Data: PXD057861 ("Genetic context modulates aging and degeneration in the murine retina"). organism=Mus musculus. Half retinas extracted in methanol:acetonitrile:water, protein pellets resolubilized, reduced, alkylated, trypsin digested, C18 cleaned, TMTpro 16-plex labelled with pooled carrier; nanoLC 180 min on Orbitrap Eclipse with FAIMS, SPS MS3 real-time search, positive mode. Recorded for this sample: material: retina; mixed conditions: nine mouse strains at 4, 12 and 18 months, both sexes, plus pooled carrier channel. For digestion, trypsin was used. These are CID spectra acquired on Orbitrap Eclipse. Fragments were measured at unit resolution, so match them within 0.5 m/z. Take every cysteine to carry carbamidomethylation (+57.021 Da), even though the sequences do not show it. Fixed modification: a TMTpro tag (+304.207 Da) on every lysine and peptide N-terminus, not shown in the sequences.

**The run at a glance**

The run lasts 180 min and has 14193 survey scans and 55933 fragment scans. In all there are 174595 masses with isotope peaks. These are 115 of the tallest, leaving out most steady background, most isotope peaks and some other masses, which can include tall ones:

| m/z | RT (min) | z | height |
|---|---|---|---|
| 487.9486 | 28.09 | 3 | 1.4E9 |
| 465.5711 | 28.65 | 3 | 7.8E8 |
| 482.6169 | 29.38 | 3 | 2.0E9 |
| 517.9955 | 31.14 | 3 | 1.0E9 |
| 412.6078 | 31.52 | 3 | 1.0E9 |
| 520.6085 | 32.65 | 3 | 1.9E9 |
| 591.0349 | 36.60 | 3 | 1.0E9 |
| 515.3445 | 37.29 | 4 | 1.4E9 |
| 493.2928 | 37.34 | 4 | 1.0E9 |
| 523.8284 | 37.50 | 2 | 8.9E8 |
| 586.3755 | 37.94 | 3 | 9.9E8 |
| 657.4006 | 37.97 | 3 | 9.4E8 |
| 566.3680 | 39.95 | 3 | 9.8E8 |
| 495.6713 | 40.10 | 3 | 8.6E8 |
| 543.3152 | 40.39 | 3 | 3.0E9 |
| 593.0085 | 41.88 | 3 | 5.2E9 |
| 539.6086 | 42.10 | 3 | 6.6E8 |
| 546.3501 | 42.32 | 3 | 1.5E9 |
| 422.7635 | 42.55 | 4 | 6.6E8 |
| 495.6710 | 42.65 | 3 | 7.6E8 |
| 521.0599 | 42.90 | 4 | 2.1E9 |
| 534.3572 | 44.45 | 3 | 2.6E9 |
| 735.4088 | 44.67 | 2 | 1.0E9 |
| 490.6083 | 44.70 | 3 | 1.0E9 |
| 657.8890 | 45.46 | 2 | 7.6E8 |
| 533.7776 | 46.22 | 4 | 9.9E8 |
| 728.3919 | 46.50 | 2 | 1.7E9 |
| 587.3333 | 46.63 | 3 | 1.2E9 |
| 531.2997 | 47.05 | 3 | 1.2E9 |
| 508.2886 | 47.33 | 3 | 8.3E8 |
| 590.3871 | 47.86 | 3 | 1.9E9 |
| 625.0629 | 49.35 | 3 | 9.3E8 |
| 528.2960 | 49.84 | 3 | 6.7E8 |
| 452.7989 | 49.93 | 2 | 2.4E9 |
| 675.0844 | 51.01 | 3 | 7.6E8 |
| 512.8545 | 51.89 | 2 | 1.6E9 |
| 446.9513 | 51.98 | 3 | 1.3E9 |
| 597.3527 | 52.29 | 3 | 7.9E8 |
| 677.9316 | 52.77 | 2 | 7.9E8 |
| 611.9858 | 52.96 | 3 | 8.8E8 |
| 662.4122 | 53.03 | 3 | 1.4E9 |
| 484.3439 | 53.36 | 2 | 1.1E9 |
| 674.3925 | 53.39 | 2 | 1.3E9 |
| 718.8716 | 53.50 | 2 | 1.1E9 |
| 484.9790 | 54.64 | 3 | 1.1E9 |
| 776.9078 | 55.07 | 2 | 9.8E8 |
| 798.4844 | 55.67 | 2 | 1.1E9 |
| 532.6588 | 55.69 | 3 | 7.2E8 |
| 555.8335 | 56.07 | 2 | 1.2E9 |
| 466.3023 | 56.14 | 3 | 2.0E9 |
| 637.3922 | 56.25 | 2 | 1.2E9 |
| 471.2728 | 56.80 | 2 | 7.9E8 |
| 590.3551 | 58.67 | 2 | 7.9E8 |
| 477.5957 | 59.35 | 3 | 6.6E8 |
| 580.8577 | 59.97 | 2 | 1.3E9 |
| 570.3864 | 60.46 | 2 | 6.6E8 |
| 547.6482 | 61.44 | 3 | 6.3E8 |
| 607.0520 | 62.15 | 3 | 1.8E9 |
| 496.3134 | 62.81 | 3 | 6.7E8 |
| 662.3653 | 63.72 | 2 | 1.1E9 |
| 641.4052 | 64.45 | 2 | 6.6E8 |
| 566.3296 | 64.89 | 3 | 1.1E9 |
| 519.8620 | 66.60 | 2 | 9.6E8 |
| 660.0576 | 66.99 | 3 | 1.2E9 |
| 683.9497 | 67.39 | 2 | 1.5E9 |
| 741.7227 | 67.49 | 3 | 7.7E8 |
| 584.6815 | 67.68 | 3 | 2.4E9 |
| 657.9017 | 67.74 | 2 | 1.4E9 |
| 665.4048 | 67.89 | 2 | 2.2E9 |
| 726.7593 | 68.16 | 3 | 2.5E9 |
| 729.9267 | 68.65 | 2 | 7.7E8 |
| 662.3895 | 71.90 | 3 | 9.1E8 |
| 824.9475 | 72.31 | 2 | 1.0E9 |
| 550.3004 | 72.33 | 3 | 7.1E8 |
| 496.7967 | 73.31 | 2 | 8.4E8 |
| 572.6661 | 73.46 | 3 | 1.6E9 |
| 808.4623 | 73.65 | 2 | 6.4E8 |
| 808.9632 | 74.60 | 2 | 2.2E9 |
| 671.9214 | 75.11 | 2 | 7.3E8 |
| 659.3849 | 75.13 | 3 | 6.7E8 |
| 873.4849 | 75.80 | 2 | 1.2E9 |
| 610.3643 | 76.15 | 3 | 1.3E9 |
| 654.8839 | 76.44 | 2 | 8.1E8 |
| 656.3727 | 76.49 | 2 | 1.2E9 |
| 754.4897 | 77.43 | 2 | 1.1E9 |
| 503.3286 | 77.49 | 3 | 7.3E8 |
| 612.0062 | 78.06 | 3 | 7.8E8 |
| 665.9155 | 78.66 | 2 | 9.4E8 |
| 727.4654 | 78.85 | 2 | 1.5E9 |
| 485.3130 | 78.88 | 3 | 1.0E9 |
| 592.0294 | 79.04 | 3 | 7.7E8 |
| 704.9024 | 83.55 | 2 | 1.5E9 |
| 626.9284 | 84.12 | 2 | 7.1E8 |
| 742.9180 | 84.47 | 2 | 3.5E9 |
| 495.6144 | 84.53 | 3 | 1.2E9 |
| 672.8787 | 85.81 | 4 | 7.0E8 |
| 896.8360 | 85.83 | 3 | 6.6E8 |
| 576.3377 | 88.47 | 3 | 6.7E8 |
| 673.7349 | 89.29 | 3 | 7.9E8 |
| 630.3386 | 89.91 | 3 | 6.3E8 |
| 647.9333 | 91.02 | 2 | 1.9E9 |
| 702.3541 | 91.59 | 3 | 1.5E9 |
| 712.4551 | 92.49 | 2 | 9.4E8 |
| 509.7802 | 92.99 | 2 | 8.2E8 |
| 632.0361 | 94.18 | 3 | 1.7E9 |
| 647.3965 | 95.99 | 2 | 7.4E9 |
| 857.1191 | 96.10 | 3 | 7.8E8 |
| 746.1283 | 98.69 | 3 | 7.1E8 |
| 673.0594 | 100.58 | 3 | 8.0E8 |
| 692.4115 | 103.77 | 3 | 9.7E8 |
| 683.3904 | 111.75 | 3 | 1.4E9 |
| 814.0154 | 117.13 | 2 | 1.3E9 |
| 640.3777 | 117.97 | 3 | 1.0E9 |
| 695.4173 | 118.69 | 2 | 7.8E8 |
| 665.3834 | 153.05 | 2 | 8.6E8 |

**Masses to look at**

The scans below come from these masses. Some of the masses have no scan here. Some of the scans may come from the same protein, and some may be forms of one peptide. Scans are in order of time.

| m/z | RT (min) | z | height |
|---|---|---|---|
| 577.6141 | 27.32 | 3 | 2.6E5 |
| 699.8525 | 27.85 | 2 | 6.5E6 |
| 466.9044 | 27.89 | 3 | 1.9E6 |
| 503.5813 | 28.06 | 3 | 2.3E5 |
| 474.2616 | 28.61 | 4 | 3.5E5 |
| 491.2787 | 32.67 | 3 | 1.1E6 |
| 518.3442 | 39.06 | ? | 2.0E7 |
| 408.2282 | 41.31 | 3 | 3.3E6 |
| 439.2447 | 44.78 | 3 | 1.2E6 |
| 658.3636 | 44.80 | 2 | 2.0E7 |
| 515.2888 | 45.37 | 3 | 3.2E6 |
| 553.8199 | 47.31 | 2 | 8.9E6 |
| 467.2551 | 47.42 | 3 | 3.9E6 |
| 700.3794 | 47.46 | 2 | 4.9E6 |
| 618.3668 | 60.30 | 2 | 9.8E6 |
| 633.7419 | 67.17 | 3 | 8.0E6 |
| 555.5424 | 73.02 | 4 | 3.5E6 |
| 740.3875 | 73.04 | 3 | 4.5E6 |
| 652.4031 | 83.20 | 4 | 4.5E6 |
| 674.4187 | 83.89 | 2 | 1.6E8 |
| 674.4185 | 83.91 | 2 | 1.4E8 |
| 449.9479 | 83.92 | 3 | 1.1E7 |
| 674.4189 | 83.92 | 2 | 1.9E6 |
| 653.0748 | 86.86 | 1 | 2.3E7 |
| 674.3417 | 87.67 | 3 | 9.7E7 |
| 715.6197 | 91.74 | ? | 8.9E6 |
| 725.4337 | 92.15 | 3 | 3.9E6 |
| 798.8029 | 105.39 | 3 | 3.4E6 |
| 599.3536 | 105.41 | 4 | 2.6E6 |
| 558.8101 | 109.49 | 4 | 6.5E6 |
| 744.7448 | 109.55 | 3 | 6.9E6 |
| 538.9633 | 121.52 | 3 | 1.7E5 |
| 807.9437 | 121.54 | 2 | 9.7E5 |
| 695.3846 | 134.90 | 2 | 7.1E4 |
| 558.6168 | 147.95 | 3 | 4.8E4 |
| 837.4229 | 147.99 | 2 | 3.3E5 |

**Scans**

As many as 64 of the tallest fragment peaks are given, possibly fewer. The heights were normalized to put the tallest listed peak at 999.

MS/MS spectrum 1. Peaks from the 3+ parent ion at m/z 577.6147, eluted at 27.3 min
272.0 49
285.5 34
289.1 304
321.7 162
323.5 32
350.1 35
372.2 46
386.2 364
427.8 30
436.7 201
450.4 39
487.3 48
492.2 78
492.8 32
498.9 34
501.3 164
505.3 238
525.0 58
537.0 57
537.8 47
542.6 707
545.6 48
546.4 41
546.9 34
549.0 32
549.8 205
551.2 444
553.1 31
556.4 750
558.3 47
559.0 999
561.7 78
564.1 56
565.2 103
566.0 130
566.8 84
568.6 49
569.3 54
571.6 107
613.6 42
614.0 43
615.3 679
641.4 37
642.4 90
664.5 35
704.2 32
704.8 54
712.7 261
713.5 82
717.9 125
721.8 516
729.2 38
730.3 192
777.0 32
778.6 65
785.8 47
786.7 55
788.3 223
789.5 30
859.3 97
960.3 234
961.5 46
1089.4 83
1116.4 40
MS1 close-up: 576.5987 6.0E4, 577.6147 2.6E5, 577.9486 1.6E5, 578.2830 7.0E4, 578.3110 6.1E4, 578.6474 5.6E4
Assignments:
y2-NH3: 272.0
y2: 289.1
b3++: 321.7
b4++: 386.2
b5++: 436.7
b2-H2O: 487.3
b6++: 501.3
b2: 505.3
b7-H2O++: 549.8
b7++: 559.0
parent-H2O+++: 571.6
y5: 615.3
b3: 642.4
b9++: 664.5
b10-H2O++: 712.7
b10++: 721.8
y6: 730.3
y7: 859.3
y8: 960.3
y8 M+1: 961.5
y9: 1089.4
b7: 1116.4
Assignment: SIHETEDPNDNR
P(correct): 0.99
From: Sodium/potassium-transporting ATPase subunit alpha-3 (Atp1a3, Q6PIC6)

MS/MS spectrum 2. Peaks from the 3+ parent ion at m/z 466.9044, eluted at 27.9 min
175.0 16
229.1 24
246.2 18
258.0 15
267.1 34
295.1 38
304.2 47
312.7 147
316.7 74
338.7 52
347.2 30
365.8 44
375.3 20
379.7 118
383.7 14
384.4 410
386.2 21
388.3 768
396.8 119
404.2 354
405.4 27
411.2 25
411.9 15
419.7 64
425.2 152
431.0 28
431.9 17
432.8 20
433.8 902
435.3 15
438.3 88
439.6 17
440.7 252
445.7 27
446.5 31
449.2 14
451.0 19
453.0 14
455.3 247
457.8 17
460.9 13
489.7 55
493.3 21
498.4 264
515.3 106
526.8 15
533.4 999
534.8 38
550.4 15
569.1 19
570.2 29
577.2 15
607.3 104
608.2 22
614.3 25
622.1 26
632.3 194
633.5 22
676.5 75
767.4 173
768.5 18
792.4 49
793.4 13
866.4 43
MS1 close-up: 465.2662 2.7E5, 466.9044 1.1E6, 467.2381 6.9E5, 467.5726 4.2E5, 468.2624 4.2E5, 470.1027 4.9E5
Assignments:
y2-NH3: 229.1
y5++: 267.1
y6++: 316.7
y3: 347.2
b4++: 384.4
y4-H2O: 386.2
y7++: 396.8
y4: 404.2
y4 M+1: 405.4
b5-H2O++ or b5-NH3++: 425.2
b5++: 433.8
b2: 493.3
b6++: 498.4
y5-H2O: 515.3
y5: 533.4
b3: 607.3
b3 M+1: 608.2
y6-H2O: 614.3
y6: 632.3
y6 M+1: 633.5
b4: 767.4
b4 M+1: 768.5
y7: 792.4
y7 M+1: 793.4
b5: 866.4
Assignment: STNCVEGTAR
P(correct): 0.99
From: Sodium/potassium-transporting ATPase subunit alpha-3 (Atp1a3, Q6PIC6) (or a close relative)

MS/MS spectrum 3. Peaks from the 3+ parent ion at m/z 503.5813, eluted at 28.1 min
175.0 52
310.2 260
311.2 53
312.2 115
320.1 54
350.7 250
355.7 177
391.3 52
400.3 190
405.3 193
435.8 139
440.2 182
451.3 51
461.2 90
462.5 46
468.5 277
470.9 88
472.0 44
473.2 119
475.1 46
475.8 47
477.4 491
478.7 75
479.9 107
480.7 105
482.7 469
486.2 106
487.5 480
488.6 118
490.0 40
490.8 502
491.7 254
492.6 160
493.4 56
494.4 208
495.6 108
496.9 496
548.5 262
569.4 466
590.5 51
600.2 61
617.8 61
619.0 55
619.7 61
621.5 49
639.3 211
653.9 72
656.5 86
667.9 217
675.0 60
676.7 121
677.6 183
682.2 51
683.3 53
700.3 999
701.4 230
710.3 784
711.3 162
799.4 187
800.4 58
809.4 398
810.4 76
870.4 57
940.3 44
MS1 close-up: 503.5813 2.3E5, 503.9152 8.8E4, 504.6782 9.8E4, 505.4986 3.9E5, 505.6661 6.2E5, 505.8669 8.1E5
Assignments:
y1: 175.0
y2: 312.2
y5++: 350.7
y6-H2O++: 391.3
y6++: 400.3
b5++: 405.3
y7++: 435.8
y3: 440.2
a2: 451.3
b2-H2O: 461.2
b6++: 470.9
y4: 569.4
b8-H2O++: 590.5
b3: 639.3
b9++: 667.9
y5-NH3: 683.3
y5: 700.3
y5 M+1: 701.4
b4: 710.3
b4 M+1: 711.3
y6: 799.4
y6 M+1: 800.4
b5: 809.4
b5 M+1: 810.4
y7: 870.4
b6: 940.3
Assignment: SSCAVMEQHR
P(correct): 0.99
From: Integrin beta-8 (Itgb8, Q0VBD0)

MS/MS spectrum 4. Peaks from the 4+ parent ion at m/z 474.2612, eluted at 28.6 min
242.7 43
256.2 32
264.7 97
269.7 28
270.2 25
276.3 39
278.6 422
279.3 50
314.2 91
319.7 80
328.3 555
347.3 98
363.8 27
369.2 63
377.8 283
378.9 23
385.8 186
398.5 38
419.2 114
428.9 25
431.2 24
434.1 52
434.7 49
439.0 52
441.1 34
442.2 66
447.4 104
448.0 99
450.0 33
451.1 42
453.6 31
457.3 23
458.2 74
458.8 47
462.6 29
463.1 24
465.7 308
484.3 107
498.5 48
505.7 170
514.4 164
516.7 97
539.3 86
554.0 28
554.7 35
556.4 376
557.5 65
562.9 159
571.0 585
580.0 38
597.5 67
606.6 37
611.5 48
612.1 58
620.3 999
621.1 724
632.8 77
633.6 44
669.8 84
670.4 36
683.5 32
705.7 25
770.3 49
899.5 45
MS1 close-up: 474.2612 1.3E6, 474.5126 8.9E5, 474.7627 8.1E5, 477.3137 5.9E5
Assignments:
y2: 276.3
b2++: 278.6
b3++: 328.3
y3: 347.3
b4++: 377.8
y7++: 385.8
b1: 419.2
y12+++: 447.4
y4: 484.3
y9++: 514.4
b11+++: 516.7
b2-NH3: 539.3
b2: 556.4
b2 M+1: 557.5
b7++: 562.9
y10++: 571.0
y11++: 620.3
y12++: 669.8
y6: 683.5
y7: 770.3
y8: 899.5
Assignment: NHVVLQESAQHATR
P(correct): 0.99
From: CWF19-like protein 1 (Cwf19l1, Q8CI33)

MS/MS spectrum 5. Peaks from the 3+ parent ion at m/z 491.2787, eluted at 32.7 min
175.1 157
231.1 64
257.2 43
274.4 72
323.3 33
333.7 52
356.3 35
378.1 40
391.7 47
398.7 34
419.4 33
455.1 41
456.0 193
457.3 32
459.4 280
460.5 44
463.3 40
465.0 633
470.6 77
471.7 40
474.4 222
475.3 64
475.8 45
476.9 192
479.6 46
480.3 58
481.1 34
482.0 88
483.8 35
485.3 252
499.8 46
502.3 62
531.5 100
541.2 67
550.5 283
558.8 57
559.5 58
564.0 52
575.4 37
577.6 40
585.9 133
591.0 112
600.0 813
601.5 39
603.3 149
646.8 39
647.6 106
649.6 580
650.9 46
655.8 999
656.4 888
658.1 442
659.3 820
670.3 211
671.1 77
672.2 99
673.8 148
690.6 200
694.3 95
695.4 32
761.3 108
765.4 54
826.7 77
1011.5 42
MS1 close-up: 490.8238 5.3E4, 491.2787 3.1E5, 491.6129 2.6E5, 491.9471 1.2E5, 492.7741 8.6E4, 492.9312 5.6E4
Assignments:
y1: 175.1
y2-NH3: 257.2
b4++: 391.7
y4-NH3: 457.3
y4: 474.4
y4 M+1: 475.3
parent-H2O+++: 485.3
b6++: 499.8
b7++: 550.5
b8-H2O++: 591.0
b8++: 600.0
y5: 603.3
b9++: 649.6
y6: 690.6
b3-NH3: 694.3
b3-NH3 M+1: 695.4
y7: 761.3
b4-NH3: 765.4
y9: 1011.5
Assignment: RSYASETVVR
P(correct): 0.99
From: Glial fibrillary acidic protein (Gfap, P03995)

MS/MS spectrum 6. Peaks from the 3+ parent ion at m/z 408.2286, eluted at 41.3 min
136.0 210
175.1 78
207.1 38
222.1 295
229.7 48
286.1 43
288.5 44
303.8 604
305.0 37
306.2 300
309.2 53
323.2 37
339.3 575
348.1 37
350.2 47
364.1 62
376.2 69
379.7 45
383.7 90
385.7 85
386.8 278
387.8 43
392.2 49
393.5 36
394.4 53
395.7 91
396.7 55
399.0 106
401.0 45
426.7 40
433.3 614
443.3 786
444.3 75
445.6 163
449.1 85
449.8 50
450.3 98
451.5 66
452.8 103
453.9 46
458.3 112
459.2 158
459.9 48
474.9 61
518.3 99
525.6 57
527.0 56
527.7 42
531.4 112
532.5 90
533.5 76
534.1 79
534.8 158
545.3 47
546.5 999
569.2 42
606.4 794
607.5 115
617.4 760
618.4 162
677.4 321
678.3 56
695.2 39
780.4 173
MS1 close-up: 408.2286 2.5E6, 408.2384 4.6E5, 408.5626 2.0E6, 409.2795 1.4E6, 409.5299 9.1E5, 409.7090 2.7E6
Assignments:
Imm-Y: 136.0
y1: 175.1
y3++: 222.1
y4++: 303.8
y2: 306.2
y5++: 339.3
y6++: 395.7
b2: 433.3
y3: 443.3
y3 M+1: 444.3
b6-H2O++: 450.3
b6++: 459.2
a3: 518.3
b3: 546.5
y4: 606.4
y4 M+1: 607.5
b4: 617.4
b4 M+1: 618.4
y5: 677.4
y5 M+1: 678.3
b5: 780.4
Assignment: AGLAYHMR
P(correct): 0.99
From: Zinc finger protein 512 (Znf512, Q69Z99)

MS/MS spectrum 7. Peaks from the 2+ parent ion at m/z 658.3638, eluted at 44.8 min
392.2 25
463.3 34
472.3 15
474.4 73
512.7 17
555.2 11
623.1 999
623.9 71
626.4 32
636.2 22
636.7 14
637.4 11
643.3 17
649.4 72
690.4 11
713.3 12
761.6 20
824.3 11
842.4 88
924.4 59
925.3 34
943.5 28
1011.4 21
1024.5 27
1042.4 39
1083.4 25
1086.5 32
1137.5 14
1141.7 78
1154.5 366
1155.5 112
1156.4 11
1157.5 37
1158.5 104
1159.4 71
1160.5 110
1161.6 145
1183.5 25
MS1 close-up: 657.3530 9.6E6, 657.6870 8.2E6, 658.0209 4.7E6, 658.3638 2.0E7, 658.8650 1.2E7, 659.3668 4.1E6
Assignments:
b1: 392.2
y4: 474.4
b3: 626.4
parent-H2O++: 649.4
b4: 713.3
b5: 842.4
y8: 924.4
b6: 943.5
b7-H2O: 1024.5
b7: 1042.4
b8: 1141.7
Assignment: SYASETVVR
P(correct): 0.99
From: Glial fibrillary acidic protein (Gfap, P03995)

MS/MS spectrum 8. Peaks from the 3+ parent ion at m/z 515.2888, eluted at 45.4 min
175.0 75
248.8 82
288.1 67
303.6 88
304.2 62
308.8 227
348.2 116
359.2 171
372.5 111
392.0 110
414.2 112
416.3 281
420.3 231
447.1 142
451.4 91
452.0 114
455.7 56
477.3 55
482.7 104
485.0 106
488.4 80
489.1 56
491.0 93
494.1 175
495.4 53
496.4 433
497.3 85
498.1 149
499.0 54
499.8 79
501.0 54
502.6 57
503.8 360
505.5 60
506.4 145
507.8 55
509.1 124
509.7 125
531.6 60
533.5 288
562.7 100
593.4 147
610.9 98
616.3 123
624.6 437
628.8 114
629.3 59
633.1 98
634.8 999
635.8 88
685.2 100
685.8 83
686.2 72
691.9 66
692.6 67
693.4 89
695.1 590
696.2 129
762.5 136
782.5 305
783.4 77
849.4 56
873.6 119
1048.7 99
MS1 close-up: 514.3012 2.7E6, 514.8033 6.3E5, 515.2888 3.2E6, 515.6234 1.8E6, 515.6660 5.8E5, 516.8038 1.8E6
Assignments:
y1: 175.0
y4++: 248.8
y2: 288.1
y6++: 348.2
y3: 359.2
y7++: 392.0
b5-H2O++: 416.3
b1: 420.3
b6-H2O++: 452.0
y8++: 455.7
y4: 496.4
y4 M+1: 497.3
a2: 505.5
y9++: 506.4
parent-H2O+++: 509.7
b2: 533.5
y10++: 562.7
b8++: 593.4
b3-H2O: 616.3
y5: 624.6
b9++: 628.8
b10++: 685.8
b4: 762.5
y7: 782.5
y7 M+1: 783.4
b5: 849.4
b7: 1048.7
Assignment: DITQSAQHALR
P(correct): 0.99
From: Interleukin enhancer-binding factor 3 (Ilf3, Q9Z1X4)

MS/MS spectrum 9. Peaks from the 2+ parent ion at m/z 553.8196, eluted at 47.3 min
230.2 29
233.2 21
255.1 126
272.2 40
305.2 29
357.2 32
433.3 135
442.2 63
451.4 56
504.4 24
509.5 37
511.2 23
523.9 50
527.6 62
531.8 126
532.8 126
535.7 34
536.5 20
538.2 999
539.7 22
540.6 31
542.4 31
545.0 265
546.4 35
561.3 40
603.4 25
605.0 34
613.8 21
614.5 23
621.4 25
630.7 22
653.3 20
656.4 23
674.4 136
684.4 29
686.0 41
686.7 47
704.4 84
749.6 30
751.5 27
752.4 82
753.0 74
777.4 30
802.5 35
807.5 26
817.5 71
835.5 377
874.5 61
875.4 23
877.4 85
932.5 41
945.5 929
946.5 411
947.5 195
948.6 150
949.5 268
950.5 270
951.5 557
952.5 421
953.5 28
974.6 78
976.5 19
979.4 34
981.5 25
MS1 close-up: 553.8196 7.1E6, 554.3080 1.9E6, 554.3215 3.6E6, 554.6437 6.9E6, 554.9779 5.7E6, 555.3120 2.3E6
Assignments:
y2-NH3: 255.1
y2: 272.2
b1: 433.3
y4: 504.4
parent-H2O++: 545.0
b2: 546.4
y5: 561.3
b3: 603.4
y6-H2O: 656.4
y6: 674.4
b4: 704.4
b5-H2O: 817.5
b5: 835.5
b6: 932.5
Assignment: QLGTMPR
P(correct): 0.99
From: Glial fibrillary acidic protein (Gfap, P03995)

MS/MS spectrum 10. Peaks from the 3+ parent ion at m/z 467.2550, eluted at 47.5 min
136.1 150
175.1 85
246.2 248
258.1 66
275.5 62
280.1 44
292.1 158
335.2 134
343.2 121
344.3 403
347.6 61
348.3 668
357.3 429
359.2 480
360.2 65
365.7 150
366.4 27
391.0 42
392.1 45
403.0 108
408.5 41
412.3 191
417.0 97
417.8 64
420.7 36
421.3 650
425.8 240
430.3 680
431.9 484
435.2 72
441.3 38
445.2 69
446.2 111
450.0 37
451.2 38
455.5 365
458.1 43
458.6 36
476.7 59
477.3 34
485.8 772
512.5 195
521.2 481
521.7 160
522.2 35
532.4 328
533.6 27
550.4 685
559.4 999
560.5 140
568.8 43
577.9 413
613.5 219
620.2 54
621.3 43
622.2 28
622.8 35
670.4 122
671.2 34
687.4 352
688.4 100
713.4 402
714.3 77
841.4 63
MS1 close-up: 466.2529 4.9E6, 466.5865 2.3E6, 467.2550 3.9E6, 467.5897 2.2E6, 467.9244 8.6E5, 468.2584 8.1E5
Assignments:
Imm-Y: 136.1
y1: 175.1
y2: 246.2
y5++: 280.1
y6-H2O++: 335.2
y6++: 344.3
y3: 359.2
y3 M+1: 360.2
y4-H2O or b5-H2O++: 412.3
b5++: 421.3
y7++: 425.8
y4: 430.3
b2-H2O: 445.2
b6++: 485.8
b7-H2O++: 512.5
b7++: 521.2
b3-H2O: 532.4
b3: 550.4
y5: 559.4
y5 M+1: 560.5
b8-H2O++: 568.8
b8++: 577.9
b9++: 613.5
y6-NH3: 670.4
y6-NH3 M+1: 671.2
y6: 687.4
y6 M+1: 688.4
b4: 713.4
b4 M+1: 714.3
b5: 841.4
Assignment: SASYQEALAR
P(correct): 0.99
From: Glial fibrillary acidic protein (Gfap, P03995)

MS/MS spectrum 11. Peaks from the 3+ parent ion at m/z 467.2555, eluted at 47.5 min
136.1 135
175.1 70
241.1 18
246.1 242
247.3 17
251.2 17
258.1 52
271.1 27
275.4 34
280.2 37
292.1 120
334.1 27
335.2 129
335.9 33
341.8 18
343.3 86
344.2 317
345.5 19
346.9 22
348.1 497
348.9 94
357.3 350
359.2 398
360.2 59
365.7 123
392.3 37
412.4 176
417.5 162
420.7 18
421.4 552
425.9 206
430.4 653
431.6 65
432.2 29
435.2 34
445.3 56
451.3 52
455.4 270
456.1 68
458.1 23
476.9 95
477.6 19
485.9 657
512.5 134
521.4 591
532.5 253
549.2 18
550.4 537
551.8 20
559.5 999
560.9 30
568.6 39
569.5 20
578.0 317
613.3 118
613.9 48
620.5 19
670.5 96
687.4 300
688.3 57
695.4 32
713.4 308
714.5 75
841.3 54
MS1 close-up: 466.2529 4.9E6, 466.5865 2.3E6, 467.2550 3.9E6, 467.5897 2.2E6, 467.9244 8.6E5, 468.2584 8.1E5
Same precursor as scan 10 and at about the same time. Shared peaks include that scan's y2, y3, y4, y5, y5++, y6, y6++ and y7++.
Assignments:
Imm-Y: 136.1
y1: 175.1
y2: 246.1
y5++: 280.2
y6-H2O++: 335.2
y6++: 344.2
y3: 359.2
y3 M+1: 360.2
b1: 392.3
b5-H2O++ or y4-H2O: 412.4
b5++: 421.4
y7++: 425.9
y4: 430.4
y4 M+1: 431.6
a2: 435.2
b2-H2O: 445.3
b6-H2O++: 476.9
b6++: 485.9
b7-H2O++: 512.5
b7++: 521.4
b3-H2O: 532.5
b3: 550.4
y5: 559.5
b8++: 578.0
b9++: 613.3
y6: 687.4
y6 M+1: 688.3
b4-H2O: 695.4
b4: 713.4
b4 M+1: 714.5
b5: 841.3
Assignment: SASYQEALAR
P(correct): 0.99
From: Glial fibrillary acidic protein (Gfap, P03995)

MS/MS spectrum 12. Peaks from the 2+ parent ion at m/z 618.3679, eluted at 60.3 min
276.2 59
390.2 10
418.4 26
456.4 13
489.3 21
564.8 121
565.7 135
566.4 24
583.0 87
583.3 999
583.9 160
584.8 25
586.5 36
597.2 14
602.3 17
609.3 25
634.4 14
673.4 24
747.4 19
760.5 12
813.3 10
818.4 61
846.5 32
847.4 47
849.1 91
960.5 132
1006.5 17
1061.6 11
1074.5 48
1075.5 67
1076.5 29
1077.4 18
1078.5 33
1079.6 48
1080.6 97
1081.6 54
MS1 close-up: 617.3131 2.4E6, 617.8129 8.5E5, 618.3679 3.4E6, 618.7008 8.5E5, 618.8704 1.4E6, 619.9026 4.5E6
Assignments:
y2: 276.2
b1: 418.4
b2: 489.3
parent-H2O++: 609.3
b4: 673.4
b5: 760.5
y8: 818.4
b7: 960.5
b8: 1061.6
Assignment: LALASAETR
P(correct): 0.90
From: Photoreceptor-specific nuclear receptor (Nr2e3, Q9QXZ7)

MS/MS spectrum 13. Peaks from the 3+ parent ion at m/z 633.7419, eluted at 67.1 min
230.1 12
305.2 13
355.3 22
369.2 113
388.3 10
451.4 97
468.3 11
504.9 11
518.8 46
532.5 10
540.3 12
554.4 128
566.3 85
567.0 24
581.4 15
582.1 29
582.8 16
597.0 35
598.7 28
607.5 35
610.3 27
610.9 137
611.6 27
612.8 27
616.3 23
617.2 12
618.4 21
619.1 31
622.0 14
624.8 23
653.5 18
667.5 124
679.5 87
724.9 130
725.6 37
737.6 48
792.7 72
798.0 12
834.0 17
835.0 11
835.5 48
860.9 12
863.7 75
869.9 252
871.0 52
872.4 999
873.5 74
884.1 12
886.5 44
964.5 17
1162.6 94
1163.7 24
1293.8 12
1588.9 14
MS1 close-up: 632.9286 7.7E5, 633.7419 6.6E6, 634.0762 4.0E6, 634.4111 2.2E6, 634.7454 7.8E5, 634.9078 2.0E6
Assignments:
b1++: 369.2
y1: 451.4
b4++: 518.8
b5++: 554.4
y2: 566.3
y8++: 582.1
b6++: 610.9
b7++: 667.5
y3: 679.5
b8++: 724.9
b1: 737.6
y4: 792.7
y5: 863.7
y8: 1162.6
y8 M+1: 1163.7
Assignment: KPTTALLDK
P(correct): 0.99
From: Interleukin enhancer-binding factor 3 (Ilf3, Q9Z1X4)

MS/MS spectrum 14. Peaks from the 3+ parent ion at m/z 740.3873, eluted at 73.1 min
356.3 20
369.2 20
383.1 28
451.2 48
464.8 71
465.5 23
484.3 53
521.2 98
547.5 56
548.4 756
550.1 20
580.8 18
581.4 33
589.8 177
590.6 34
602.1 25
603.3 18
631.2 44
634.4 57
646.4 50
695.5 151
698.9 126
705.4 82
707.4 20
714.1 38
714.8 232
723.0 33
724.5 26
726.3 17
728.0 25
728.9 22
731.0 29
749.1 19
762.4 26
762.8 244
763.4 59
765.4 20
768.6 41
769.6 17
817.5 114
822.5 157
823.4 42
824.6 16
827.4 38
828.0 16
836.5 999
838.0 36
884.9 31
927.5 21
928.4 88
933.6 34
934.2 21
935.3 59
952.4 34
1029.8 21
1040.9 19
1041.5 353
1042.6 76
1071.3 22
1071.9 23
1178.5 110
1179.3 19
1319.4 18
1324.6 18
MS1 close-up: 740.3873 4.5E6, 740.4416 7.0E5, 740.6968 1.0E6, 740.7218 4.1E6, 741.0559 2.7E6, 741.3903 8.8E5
Assignments:
y1: 451.2
b4++: 464.8
b5++: 521.2
y2: 548.4
y7++: 589.8
b2: 602.1
b7++: 634.4
y8++: 646.4
y3: 695.5
b8++: 698.9
y9++: 728.0
b9++: 762.8
b3: 765.4
b10++: 836.5
b11++: 884.9
b4: 928.4
y5: 952.4
b5: 1041.5
b5 M+1: 1042.6
y7: 1178.5
Assignment: CHYYLPEEQFPK
P(correct): 0.99
From: Sodium/potassium-transporting ATPase subunit alpha-3 (Atp1a3, Q6PIC6)

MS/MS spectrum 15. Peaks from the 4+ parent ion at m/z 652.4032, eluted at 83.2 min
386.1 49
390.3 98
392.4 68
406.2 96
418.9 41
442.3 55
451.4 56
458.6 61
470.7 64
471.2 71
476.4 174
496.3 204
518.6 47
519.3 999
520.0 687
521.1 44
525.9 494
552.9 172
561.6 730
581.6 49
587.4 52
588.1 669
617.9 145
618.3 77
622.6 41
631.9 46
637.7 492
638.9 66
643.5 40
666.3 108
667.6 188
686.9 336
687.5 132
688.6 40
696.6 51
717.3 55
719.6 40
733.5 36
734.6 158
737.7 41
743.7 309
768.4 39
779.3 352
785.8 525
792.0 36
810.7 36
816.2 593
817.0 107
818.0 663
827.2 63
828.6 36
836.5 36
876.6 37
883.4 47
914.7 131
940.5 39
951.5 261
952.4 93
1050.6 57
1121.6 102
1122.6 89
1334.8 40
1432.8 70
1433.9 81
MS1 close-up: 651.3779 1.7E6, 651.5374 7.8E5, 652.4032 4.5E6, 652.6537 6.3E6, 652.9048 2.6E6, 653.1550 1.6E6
Assignments:
b4++: 390.3
b1: 406.2
y2++: 442.3
y1: 451.4
b6++: 476.4
y8+++: 496.3
y4++: 519.3
y9+++: 520.0
b7++: 525.9
b8++: 561.6
y5++: 588.1
b9++: 617.9
y6++: 637.7
b3: 666.3
b10++: 667.6
y7++: 686.9
y15+++ or y8-H2O++: 734.6
y8++: 743.7
y9++ or b4: 779.3
b12++: 785.8
y10++: 828.6
b5: 836.5
y12++: 914.7
y3: 940.5
b6: 951.5
b6 M+1: 952.4
b7: 1050.6
b8: 1121.6
b8 M+1: 1122.6
b11: 1432.8
Assignment: TPYLGDVAIVVHPGKK
P(correct): 0.99
From: Dihydropyrimidinase-related protein 5 (Dpysl5, Q9EQF6)

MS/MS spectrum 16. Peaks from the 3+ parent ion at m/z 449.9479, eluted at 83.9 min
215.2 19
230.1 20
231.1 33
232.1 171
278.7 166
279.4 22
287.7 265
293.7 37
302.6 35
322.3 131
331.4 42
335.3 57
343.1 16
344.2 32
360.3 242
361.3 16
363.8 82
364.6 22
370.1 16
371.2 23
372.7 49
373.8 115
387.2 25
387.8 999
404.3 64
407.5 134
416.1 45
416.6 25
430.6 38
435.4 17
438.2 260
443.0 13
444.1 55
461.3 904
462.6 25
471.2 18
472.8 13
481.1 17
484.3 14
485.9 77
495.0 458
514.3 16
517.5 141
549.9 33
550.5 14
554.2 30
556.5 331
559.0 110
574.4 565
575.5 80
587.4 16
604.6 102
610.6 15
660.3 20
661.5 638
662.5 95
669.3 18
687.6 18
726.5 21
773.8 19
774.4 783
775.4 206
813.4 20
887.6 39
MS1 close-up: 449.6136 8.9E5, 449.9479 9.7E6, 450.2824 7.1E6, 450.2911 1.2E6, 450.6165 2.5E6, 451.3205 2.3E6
Assignments:
y2: 232.1
y5-H2O++: 278.7
y5++: 287.7
y6-H2O++: 335.3
y6++: 344.2
y3: 360.3
y3 M+1: 361.3
y7-H2O++: 363.8
y7++: 372.7
b5++: 387.8
b1: 404.3
y8-H2O++: 407.5
y4: 461.3
b7-H2O++: 485.9
b7++: 495.0
b2: 517.5
b8-H2O++: 549.9
b8++: 559.0
y5: 574.4
y5 M+1: 575.5
b4: 661.5
b4 M+1: 662.5
y7-H2O: 726.5
b5: 774.4
b5 M+1: 775.4
b6: 887.6
Assignment: VISGILTQGR
P(correct): 0.99
From: Retinoschisin (Rs1, Q9Z1L4)

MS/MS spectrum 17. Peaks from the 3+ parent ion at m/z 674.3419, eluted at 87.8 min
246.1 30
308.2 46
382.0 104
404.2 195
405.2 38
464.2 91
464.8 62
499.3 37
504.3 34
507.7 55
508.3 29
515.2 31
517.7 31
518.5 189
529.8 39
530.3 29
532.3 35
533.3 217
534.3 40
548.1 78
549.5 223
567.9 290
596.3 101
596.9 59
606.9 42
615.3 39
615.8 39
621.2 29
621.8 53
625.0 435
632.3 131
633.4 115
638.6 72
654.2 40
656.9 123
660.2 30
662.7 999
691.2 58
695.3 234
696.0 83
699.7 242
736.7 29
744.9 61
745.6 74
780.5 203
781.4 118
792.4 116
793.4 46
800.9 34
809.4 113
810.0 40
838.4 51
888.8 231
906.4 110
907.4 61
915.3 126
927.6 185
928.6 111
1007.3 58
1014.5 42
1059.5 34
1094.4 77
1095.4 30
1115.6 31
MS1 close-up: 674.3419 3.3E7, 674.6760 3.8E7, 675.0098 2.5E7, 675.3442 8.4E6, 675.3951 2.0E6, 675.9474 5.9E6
Compared with scan 2, the neutral mass is about 622.31 Da heavier. Recurring here: that scan's y4, y5, y6 and y7. Shifted by that mass, divided by the ion's charge: that scan's b2 to 1115.6 (b7 here), b5++ to 744.9 (b10++ here), b6++ to 809.4 (b11++ here).
Assignments:
y2: 246.1
y4: 404.2
y4 M+1: 405.2
b2: 532.3
y5: 533.3
y5 M+1: 534.3
b7-H2O++: 549.5
y6: 632.3
b10++: 744.9
b4: 780.5
b4 M+1: 781.4
y7: 792.4
y7 M+1: 793.4
b11++: 809.4
b13++: 888.8
y8: 906.4
y8 M+1: 907.4
b5: 927.6
b5 M+1: 928.6
b6: 1014.5
b7: 1115.6
Assignment: NITFFSTNCVEGTAR
P(correct): 0.99
From: Sodium/potassium-transporting ATPase subunit alpha-3 (Atp1a3, Q6PIC6)

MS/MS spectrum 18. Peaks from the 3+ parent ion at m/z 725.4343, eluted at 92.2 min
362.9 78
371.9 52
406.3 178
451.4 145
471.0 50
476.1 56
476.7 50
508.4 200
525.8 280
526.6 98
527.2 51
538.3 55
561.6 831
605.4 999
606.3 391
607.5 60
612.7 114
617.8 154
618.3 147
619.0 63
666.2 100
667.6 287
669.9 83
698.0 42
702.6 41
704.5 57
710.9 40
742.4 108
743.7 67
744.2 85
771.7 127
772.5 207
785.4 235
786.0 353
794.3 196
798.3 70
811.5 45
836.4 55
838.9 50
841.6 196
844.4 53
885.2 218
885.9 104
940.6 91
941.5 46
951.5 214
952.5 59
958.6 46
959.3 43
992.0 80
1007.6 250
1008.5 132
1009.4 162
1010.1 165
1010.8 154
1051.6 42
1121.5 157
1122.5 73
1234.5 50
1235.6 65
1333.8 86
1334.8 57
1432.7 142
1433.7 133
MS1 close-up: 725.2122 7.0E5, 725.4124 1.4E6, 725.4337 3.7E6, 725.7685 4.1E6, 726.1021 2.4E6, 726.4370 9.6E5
Against scan 15, the neutral mass is about 432.30 Da lighter. Shared peaks include that scan's b6, b7++, b8, b8++, b9++, b10++, b12++ and y1. Shifted by that mass, divided by the ion's charge: that scan's y3 to 508.4 (y2 here), y5++ to 371.9 (y4++ here), y7++ to 471.0 (y6++ here), y10++ to 612.7 (y9++ here).
Assignments:
y4++: 371.9
b1: 406.3
y1: 451.4
y6++: 471.0
y2: 508.4
b7++: 525.8
b8++: 561.6
y3: 605.4
y3 M+1: 606.3
y9++: 612.7
b9++: 617.8
b10++: 667.6
y10++: 669.9
y4: 742.4
b12++: 785.4
y5: 841.6
y14++: 885.2
y6: 940.6
y6 M+1: 941.5
b6: 951.5
b6 M+1: 952.5
b8: 1121.5
b8 M+1: 1122.5
b10: 1333.8
b10 M+1: 1334.8
Assignment: TPYLGDVAIVVHPGK
P(correct): 0.99
From: Dihydropyrimidinase-related protein 5 (Dpysl5, Q9EQF6)

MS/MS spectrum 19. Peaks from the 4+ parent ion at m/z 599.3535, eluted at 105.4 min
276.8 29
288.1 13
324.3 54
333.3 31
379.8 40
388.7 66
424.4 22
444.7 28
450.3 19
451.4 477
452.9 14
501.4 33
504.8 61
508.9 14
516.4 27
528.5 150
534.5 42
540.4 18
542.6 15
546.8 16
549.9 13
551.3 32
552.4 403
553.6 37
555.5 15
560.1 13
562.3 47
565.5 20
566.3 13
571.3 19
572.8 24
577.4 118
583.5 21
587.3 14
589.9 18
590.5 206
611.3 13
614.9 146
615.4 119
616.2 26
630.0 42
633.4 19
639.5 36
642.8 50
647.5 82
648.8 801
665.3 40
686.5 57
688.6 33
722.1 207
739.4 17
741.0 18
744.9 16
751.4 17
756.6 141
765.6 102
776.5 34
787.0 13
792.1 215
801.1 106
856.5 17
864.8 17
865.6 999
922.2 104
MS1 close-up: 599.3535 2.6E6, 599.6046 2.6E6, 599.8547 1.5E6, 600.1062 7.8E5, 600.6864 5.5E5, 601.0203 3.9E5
Assignments:
y2++: 276.8
y3++: 333.3
y1: 451.4
b6++: 501.4
y2-H2O: 534.5
y2: 552.4
y2 M+1: 553.6
b7++: 565.5
b8++: 630.0
y3-H2O: 647.5
b9++: 686.5
b10++: 722.1
b11-H2O++: 756.6
b11++: 765.6
y4-H2O: 776.5
b12-H2O++: 792.1
b12++: 801.1
y5 or b13++: 865.6
b14++: 922.2
Assignment: IAVYHLQELASAELTK
P(correct): 0.99
From: Zinc finger protein 512 (Znf512, Q69Z99)

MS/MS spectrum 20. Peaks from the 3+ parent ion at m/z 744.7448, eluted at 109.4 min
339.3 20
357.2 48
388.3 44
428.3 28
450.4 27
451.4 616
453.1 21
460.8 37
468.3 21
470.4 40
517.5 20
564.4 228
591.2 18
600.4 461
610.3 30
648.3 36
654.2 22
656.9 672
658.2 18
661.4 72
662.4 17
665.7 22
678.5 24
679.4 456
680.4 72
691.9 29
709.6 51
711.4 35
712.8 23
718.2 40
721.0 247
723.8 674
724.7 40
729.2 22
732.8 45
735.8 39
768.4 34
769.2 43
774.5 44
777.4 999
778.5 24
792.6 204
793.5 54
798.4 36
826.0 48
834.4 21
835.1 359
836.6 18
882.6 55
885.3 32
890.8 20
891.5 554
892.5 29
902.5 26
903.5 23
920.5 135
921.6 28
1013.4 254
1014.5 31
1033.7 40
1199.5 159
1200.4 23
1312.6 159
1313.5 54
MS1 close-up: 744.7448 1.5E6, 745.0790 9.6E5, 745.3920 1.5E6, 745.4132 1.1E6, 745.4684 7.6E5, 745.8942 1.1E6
Assignments:
y1: 451.4
y5++: 460.8
b1: 468.3
y2: 564.4
b7++: 600.4
y7++: 610.3
b8++: 656.9
y3-H2O: 661.4
y3: 679.4
y3 M+1: 680.4
b3: 711.4
b9++: 721.0
y4-H2O: 774.5
b10++: 777.4
y4: 792.6
y4 M+1: 793.5
b4: 798.4
b11++: 835.1
b5: 885.3
b12++: 891.5
y5-H2O: 902.5
y5: 920.5
y5 M+1: 921.6
b6: 1013.4
b6 M+1: 1014.5
y6: 1033.7
b7: 1199.5
b7 M+1: 1200.4
b8: 1312.6
b8 M+1: 1313.5
Assignment: YQDSSQWLQIDLK
P(correct): 0.99
From: Retinoschisin (Rs1, Q9Z1L4)

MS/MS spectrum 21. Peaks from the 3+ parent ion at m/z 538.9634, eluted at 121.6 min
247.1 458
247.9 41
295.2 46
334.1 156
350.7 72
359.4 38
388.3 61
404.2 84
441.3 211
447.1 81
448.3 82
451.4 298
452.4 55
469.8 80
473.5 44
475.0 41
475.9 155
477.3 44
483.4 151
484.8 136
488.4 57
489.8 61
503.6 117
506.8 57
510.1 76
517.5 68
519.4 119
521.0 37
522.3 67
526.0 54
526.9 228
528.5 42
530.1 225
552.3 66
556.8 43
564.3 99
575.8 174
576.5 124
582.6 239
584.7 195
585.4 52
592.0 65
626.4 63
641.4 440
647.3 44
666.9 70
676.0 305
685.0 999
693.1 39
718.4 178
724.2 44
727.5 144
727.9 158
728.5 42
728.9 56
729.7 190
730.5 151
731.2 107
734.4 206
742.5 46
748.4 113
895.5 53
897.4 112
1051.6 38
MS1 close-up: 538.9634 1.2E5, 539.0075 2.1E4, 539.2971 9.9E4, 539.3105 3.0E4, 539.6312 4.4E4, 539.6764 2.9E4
Assignments:
y2: 247.1
y3: 334.1
b1: 404.2
b5++: 441.3
y4: 447.1
b6-H2O++: 475.9
b6++: 484.8
b7-H2O++: 519.4
b8-H2O++: 575.8
b8++: 584.7
b9++: 641.4
y6: 647.3
b10-H2O++: 676.0
b10++: 685.0
b4: 718.4
y7: 734.4
y8: 897.4
Assignment: VVSQYSSLLSPM
P(correct): 0.90
From: T-complex protein 1 subunit delta (Cct4, P80315)

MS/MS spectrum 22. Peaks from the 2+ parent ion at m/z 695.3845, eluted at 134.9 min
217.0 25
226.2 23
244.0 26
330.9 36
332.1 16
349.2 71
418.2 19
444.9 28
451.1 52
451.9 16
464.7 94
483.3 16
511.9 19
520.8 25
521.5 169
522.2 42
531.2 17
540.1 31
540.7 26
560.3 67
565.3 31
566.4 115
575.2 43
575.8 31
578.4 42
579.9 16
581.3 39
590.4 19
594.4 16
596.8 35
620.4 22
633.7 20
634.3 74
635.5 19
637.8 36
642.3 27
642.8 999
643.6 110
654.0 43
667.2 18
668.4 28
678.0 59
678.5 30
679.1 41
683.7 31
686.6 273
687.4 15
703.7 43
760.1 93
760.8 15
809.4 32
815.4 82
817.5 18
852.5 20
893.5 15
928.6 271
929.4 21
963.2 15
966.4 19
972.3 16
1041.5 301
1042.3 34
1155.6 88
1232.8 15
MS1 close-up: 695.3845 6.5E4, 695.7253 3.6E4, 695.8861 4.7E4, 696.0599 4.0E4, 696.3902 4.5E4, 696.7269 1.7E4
Assignments:
y2-H2O: 217.0
y3: 349.2
y5: 575.2
b2: 581.3
b3: 668.4
parent-H2O++: 686.6
y7: 809.4
b4: 815.4
b5: 928.6
b6: 1041.5
b7: 1155.6
Assignment: LYSFLLNES
P(correct): 0.99
From: Serine/threonine-protein phosphatase 6 regulatory subunit 3 (Ppp6r3, Q922D4)

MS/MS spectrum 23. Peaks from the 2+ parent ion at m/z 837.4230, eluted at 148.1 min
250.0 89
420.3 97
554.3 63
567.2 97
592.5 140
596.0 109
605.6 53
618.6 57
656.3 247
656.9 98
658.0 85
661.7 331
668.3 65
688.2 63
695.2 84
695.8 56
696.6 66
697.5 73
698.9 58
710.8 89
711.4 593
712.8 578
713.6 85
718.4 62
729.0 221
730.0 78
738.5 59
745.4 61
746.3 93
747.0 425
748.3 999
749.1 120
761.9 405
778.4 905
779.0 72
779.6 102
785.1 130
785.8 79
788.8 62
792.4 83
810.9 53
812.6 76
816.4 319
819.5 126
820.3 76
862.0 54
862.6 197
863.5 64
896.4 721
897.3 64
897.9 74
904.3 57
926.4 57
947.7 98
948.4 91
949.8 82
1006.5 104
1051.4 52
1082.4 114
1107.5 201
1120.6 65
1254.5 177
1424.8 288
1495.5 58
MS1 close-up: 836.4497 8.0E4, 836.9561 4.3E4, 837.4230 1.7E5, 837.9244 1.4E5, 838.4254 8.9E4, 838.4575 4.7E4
Assignments:
y2: 250.0
y4: 420.3
y5: 567.2
b3: 592.5
y6: 668.3
b4: 778.4
y8: 896.4
y8 M+1: 897.3
b6: 1006.5
y9: 1082.4
b7: 1107.5
b8: 1254.5
b10: 1424.8
Assignment: SSLWPMTFGLAC
P(correct): 0.99
From: NADH dehydrogenase [ubiquinone] iron-sulfur protein 7, mitochondrial (Ndufs7, Q9DC70)

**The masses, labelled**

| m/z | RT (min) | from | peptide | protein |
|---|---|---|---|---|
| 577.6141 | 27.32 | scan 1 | SIHETEDPNDNR | Atp1a3 |
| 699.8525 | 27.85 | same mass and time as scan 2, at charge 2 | STNCVEGTAR | Atp1a3 (or a close relative) |
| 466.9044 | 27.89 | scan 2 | STNCVEGTAR | Atp1a3 (or a close relative) |
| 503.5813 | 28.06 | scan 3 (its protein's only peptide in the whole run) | SSCAVMEQHR | Itgb8 (rests on one peptide) |
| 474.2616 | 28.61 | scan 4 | NHVVLQESAQHATR | Cwf19l1 |
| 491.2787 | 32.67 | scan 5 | RSYASETVVR | Gfap |
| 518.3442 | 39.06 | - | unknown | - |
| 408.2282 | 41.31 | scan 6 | AGLAYHMR | Znf512 |
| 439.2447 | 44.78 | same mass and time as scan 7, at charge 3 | SYASETVVR | Gfap |
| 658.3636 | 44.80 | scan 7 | SYASETVVR | Gfap |
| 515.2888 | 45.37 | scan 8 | DITQSAQHALR | Ilf3 |
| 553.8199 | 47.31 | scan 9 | QLGTMPR | Gfap |
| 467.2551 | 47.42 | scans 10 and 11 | SASYQEALAR | Gfap |
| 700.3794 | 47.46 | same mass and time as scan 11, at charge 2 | SASYQEALAR | Gfap |
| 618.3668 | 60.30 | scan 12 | LALASAETR | Nr2e3 |
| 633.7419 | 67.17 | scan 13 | KPTTALLDK | Ilf3 |
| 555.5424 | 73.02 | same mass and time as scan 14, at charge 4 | CHYYLPEEQFPK | Atp1a3 |
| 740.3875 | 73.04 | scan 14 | CHYYLPEEQFPK | Atp1a3 |
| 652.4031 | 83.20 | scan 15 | TPYLGDVAIVVHPGKK | Dpysl5 |
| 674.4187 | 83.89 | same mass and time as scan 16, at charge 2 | VISGILTQGR | Rs1 |
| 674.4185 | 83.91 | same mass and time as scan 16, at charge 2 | VISGILTQGR | Rs1 |
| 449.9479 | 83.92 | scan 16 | VISGILTQGR | Rs1 |
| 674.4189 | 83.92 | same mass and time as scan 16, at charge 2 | VISGILTQGR | Rs1 |
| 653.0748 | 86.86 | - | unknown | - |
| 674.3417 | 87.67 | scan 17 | NITFFSTNCVEGTAR | Atp1a3 |
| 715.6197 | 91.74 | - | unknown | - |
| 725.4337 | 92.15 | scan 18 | TPYLGDVAIVVHPGK | Dpysl5 |
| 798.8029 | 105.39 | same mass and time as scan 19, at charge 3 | IAVYHLQELASAELTK | Znf512 |
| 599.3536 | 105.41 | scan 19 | IAVYHLQELASAELTK | Znf512 |
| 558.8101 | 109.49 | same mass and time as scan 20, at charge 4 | YQDSSQWLQIDLK | Rs1 |
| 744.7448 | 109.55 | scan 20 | YQDSSQWLQIDLK | Rs1 |
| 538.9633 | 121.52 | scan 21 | VVSQYSSLLSPM | Cct4 |
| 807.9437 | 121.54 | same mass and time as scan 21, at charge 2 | VVSQYSSLLSPM | Cct4 |
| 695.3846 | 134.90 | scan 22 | LYSFLLNES | Ppp6r3 |
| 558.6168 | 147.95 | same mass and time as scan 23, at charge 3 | SSLWPMTFGLAC | Ndufs7 |
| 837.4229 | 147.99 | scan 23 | SSLWPMTFGLAC | Ndufs7 |

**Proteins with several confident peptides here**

- Scans 1, 2, 14 and 17: 4 peptides of Sodium/potassium-transporting ATPase subunit alpha-3 (Atp1a3, Q6PIC6). These scans cover residues 231-245, 481-492 and 546-557 of its 1013 residues. 1 of the peptides could also come from a close relative.
- Scans 5, 7, 9, 10 and 11: 4 peptides of Glial fibrillary acidic protein (Gfap, P03995). These scans cover residues 11-20, 27-33 and 318-327 of its 430 residues.
- Scans 6 and 19: 2 peptides of Zinc finger protein 512 (Znf512, Q69Z99). These scans cover residues 303-310 and 347-362 of its 562 residues.
- Scans 8 and 13: 2 peptides of Interleukin enhancer-binding factor 3 (Ilf3, Q9Z1X4). These scans cover residues 119-127 and 313-323 of its 898 residues.
- Scans 15 and 18: 2 peptides of Dihydropyrimidinase-related protein 5 (Dpysl5, Q9EQF6). These scans cover residues 490-505 of its 564 residues.
- Scans 16 and 20: 2 peptides of Retinoschisin (Rs1, Q9Z1L4). These scans cover residues 116-128 and 132-141 of its 224 residues.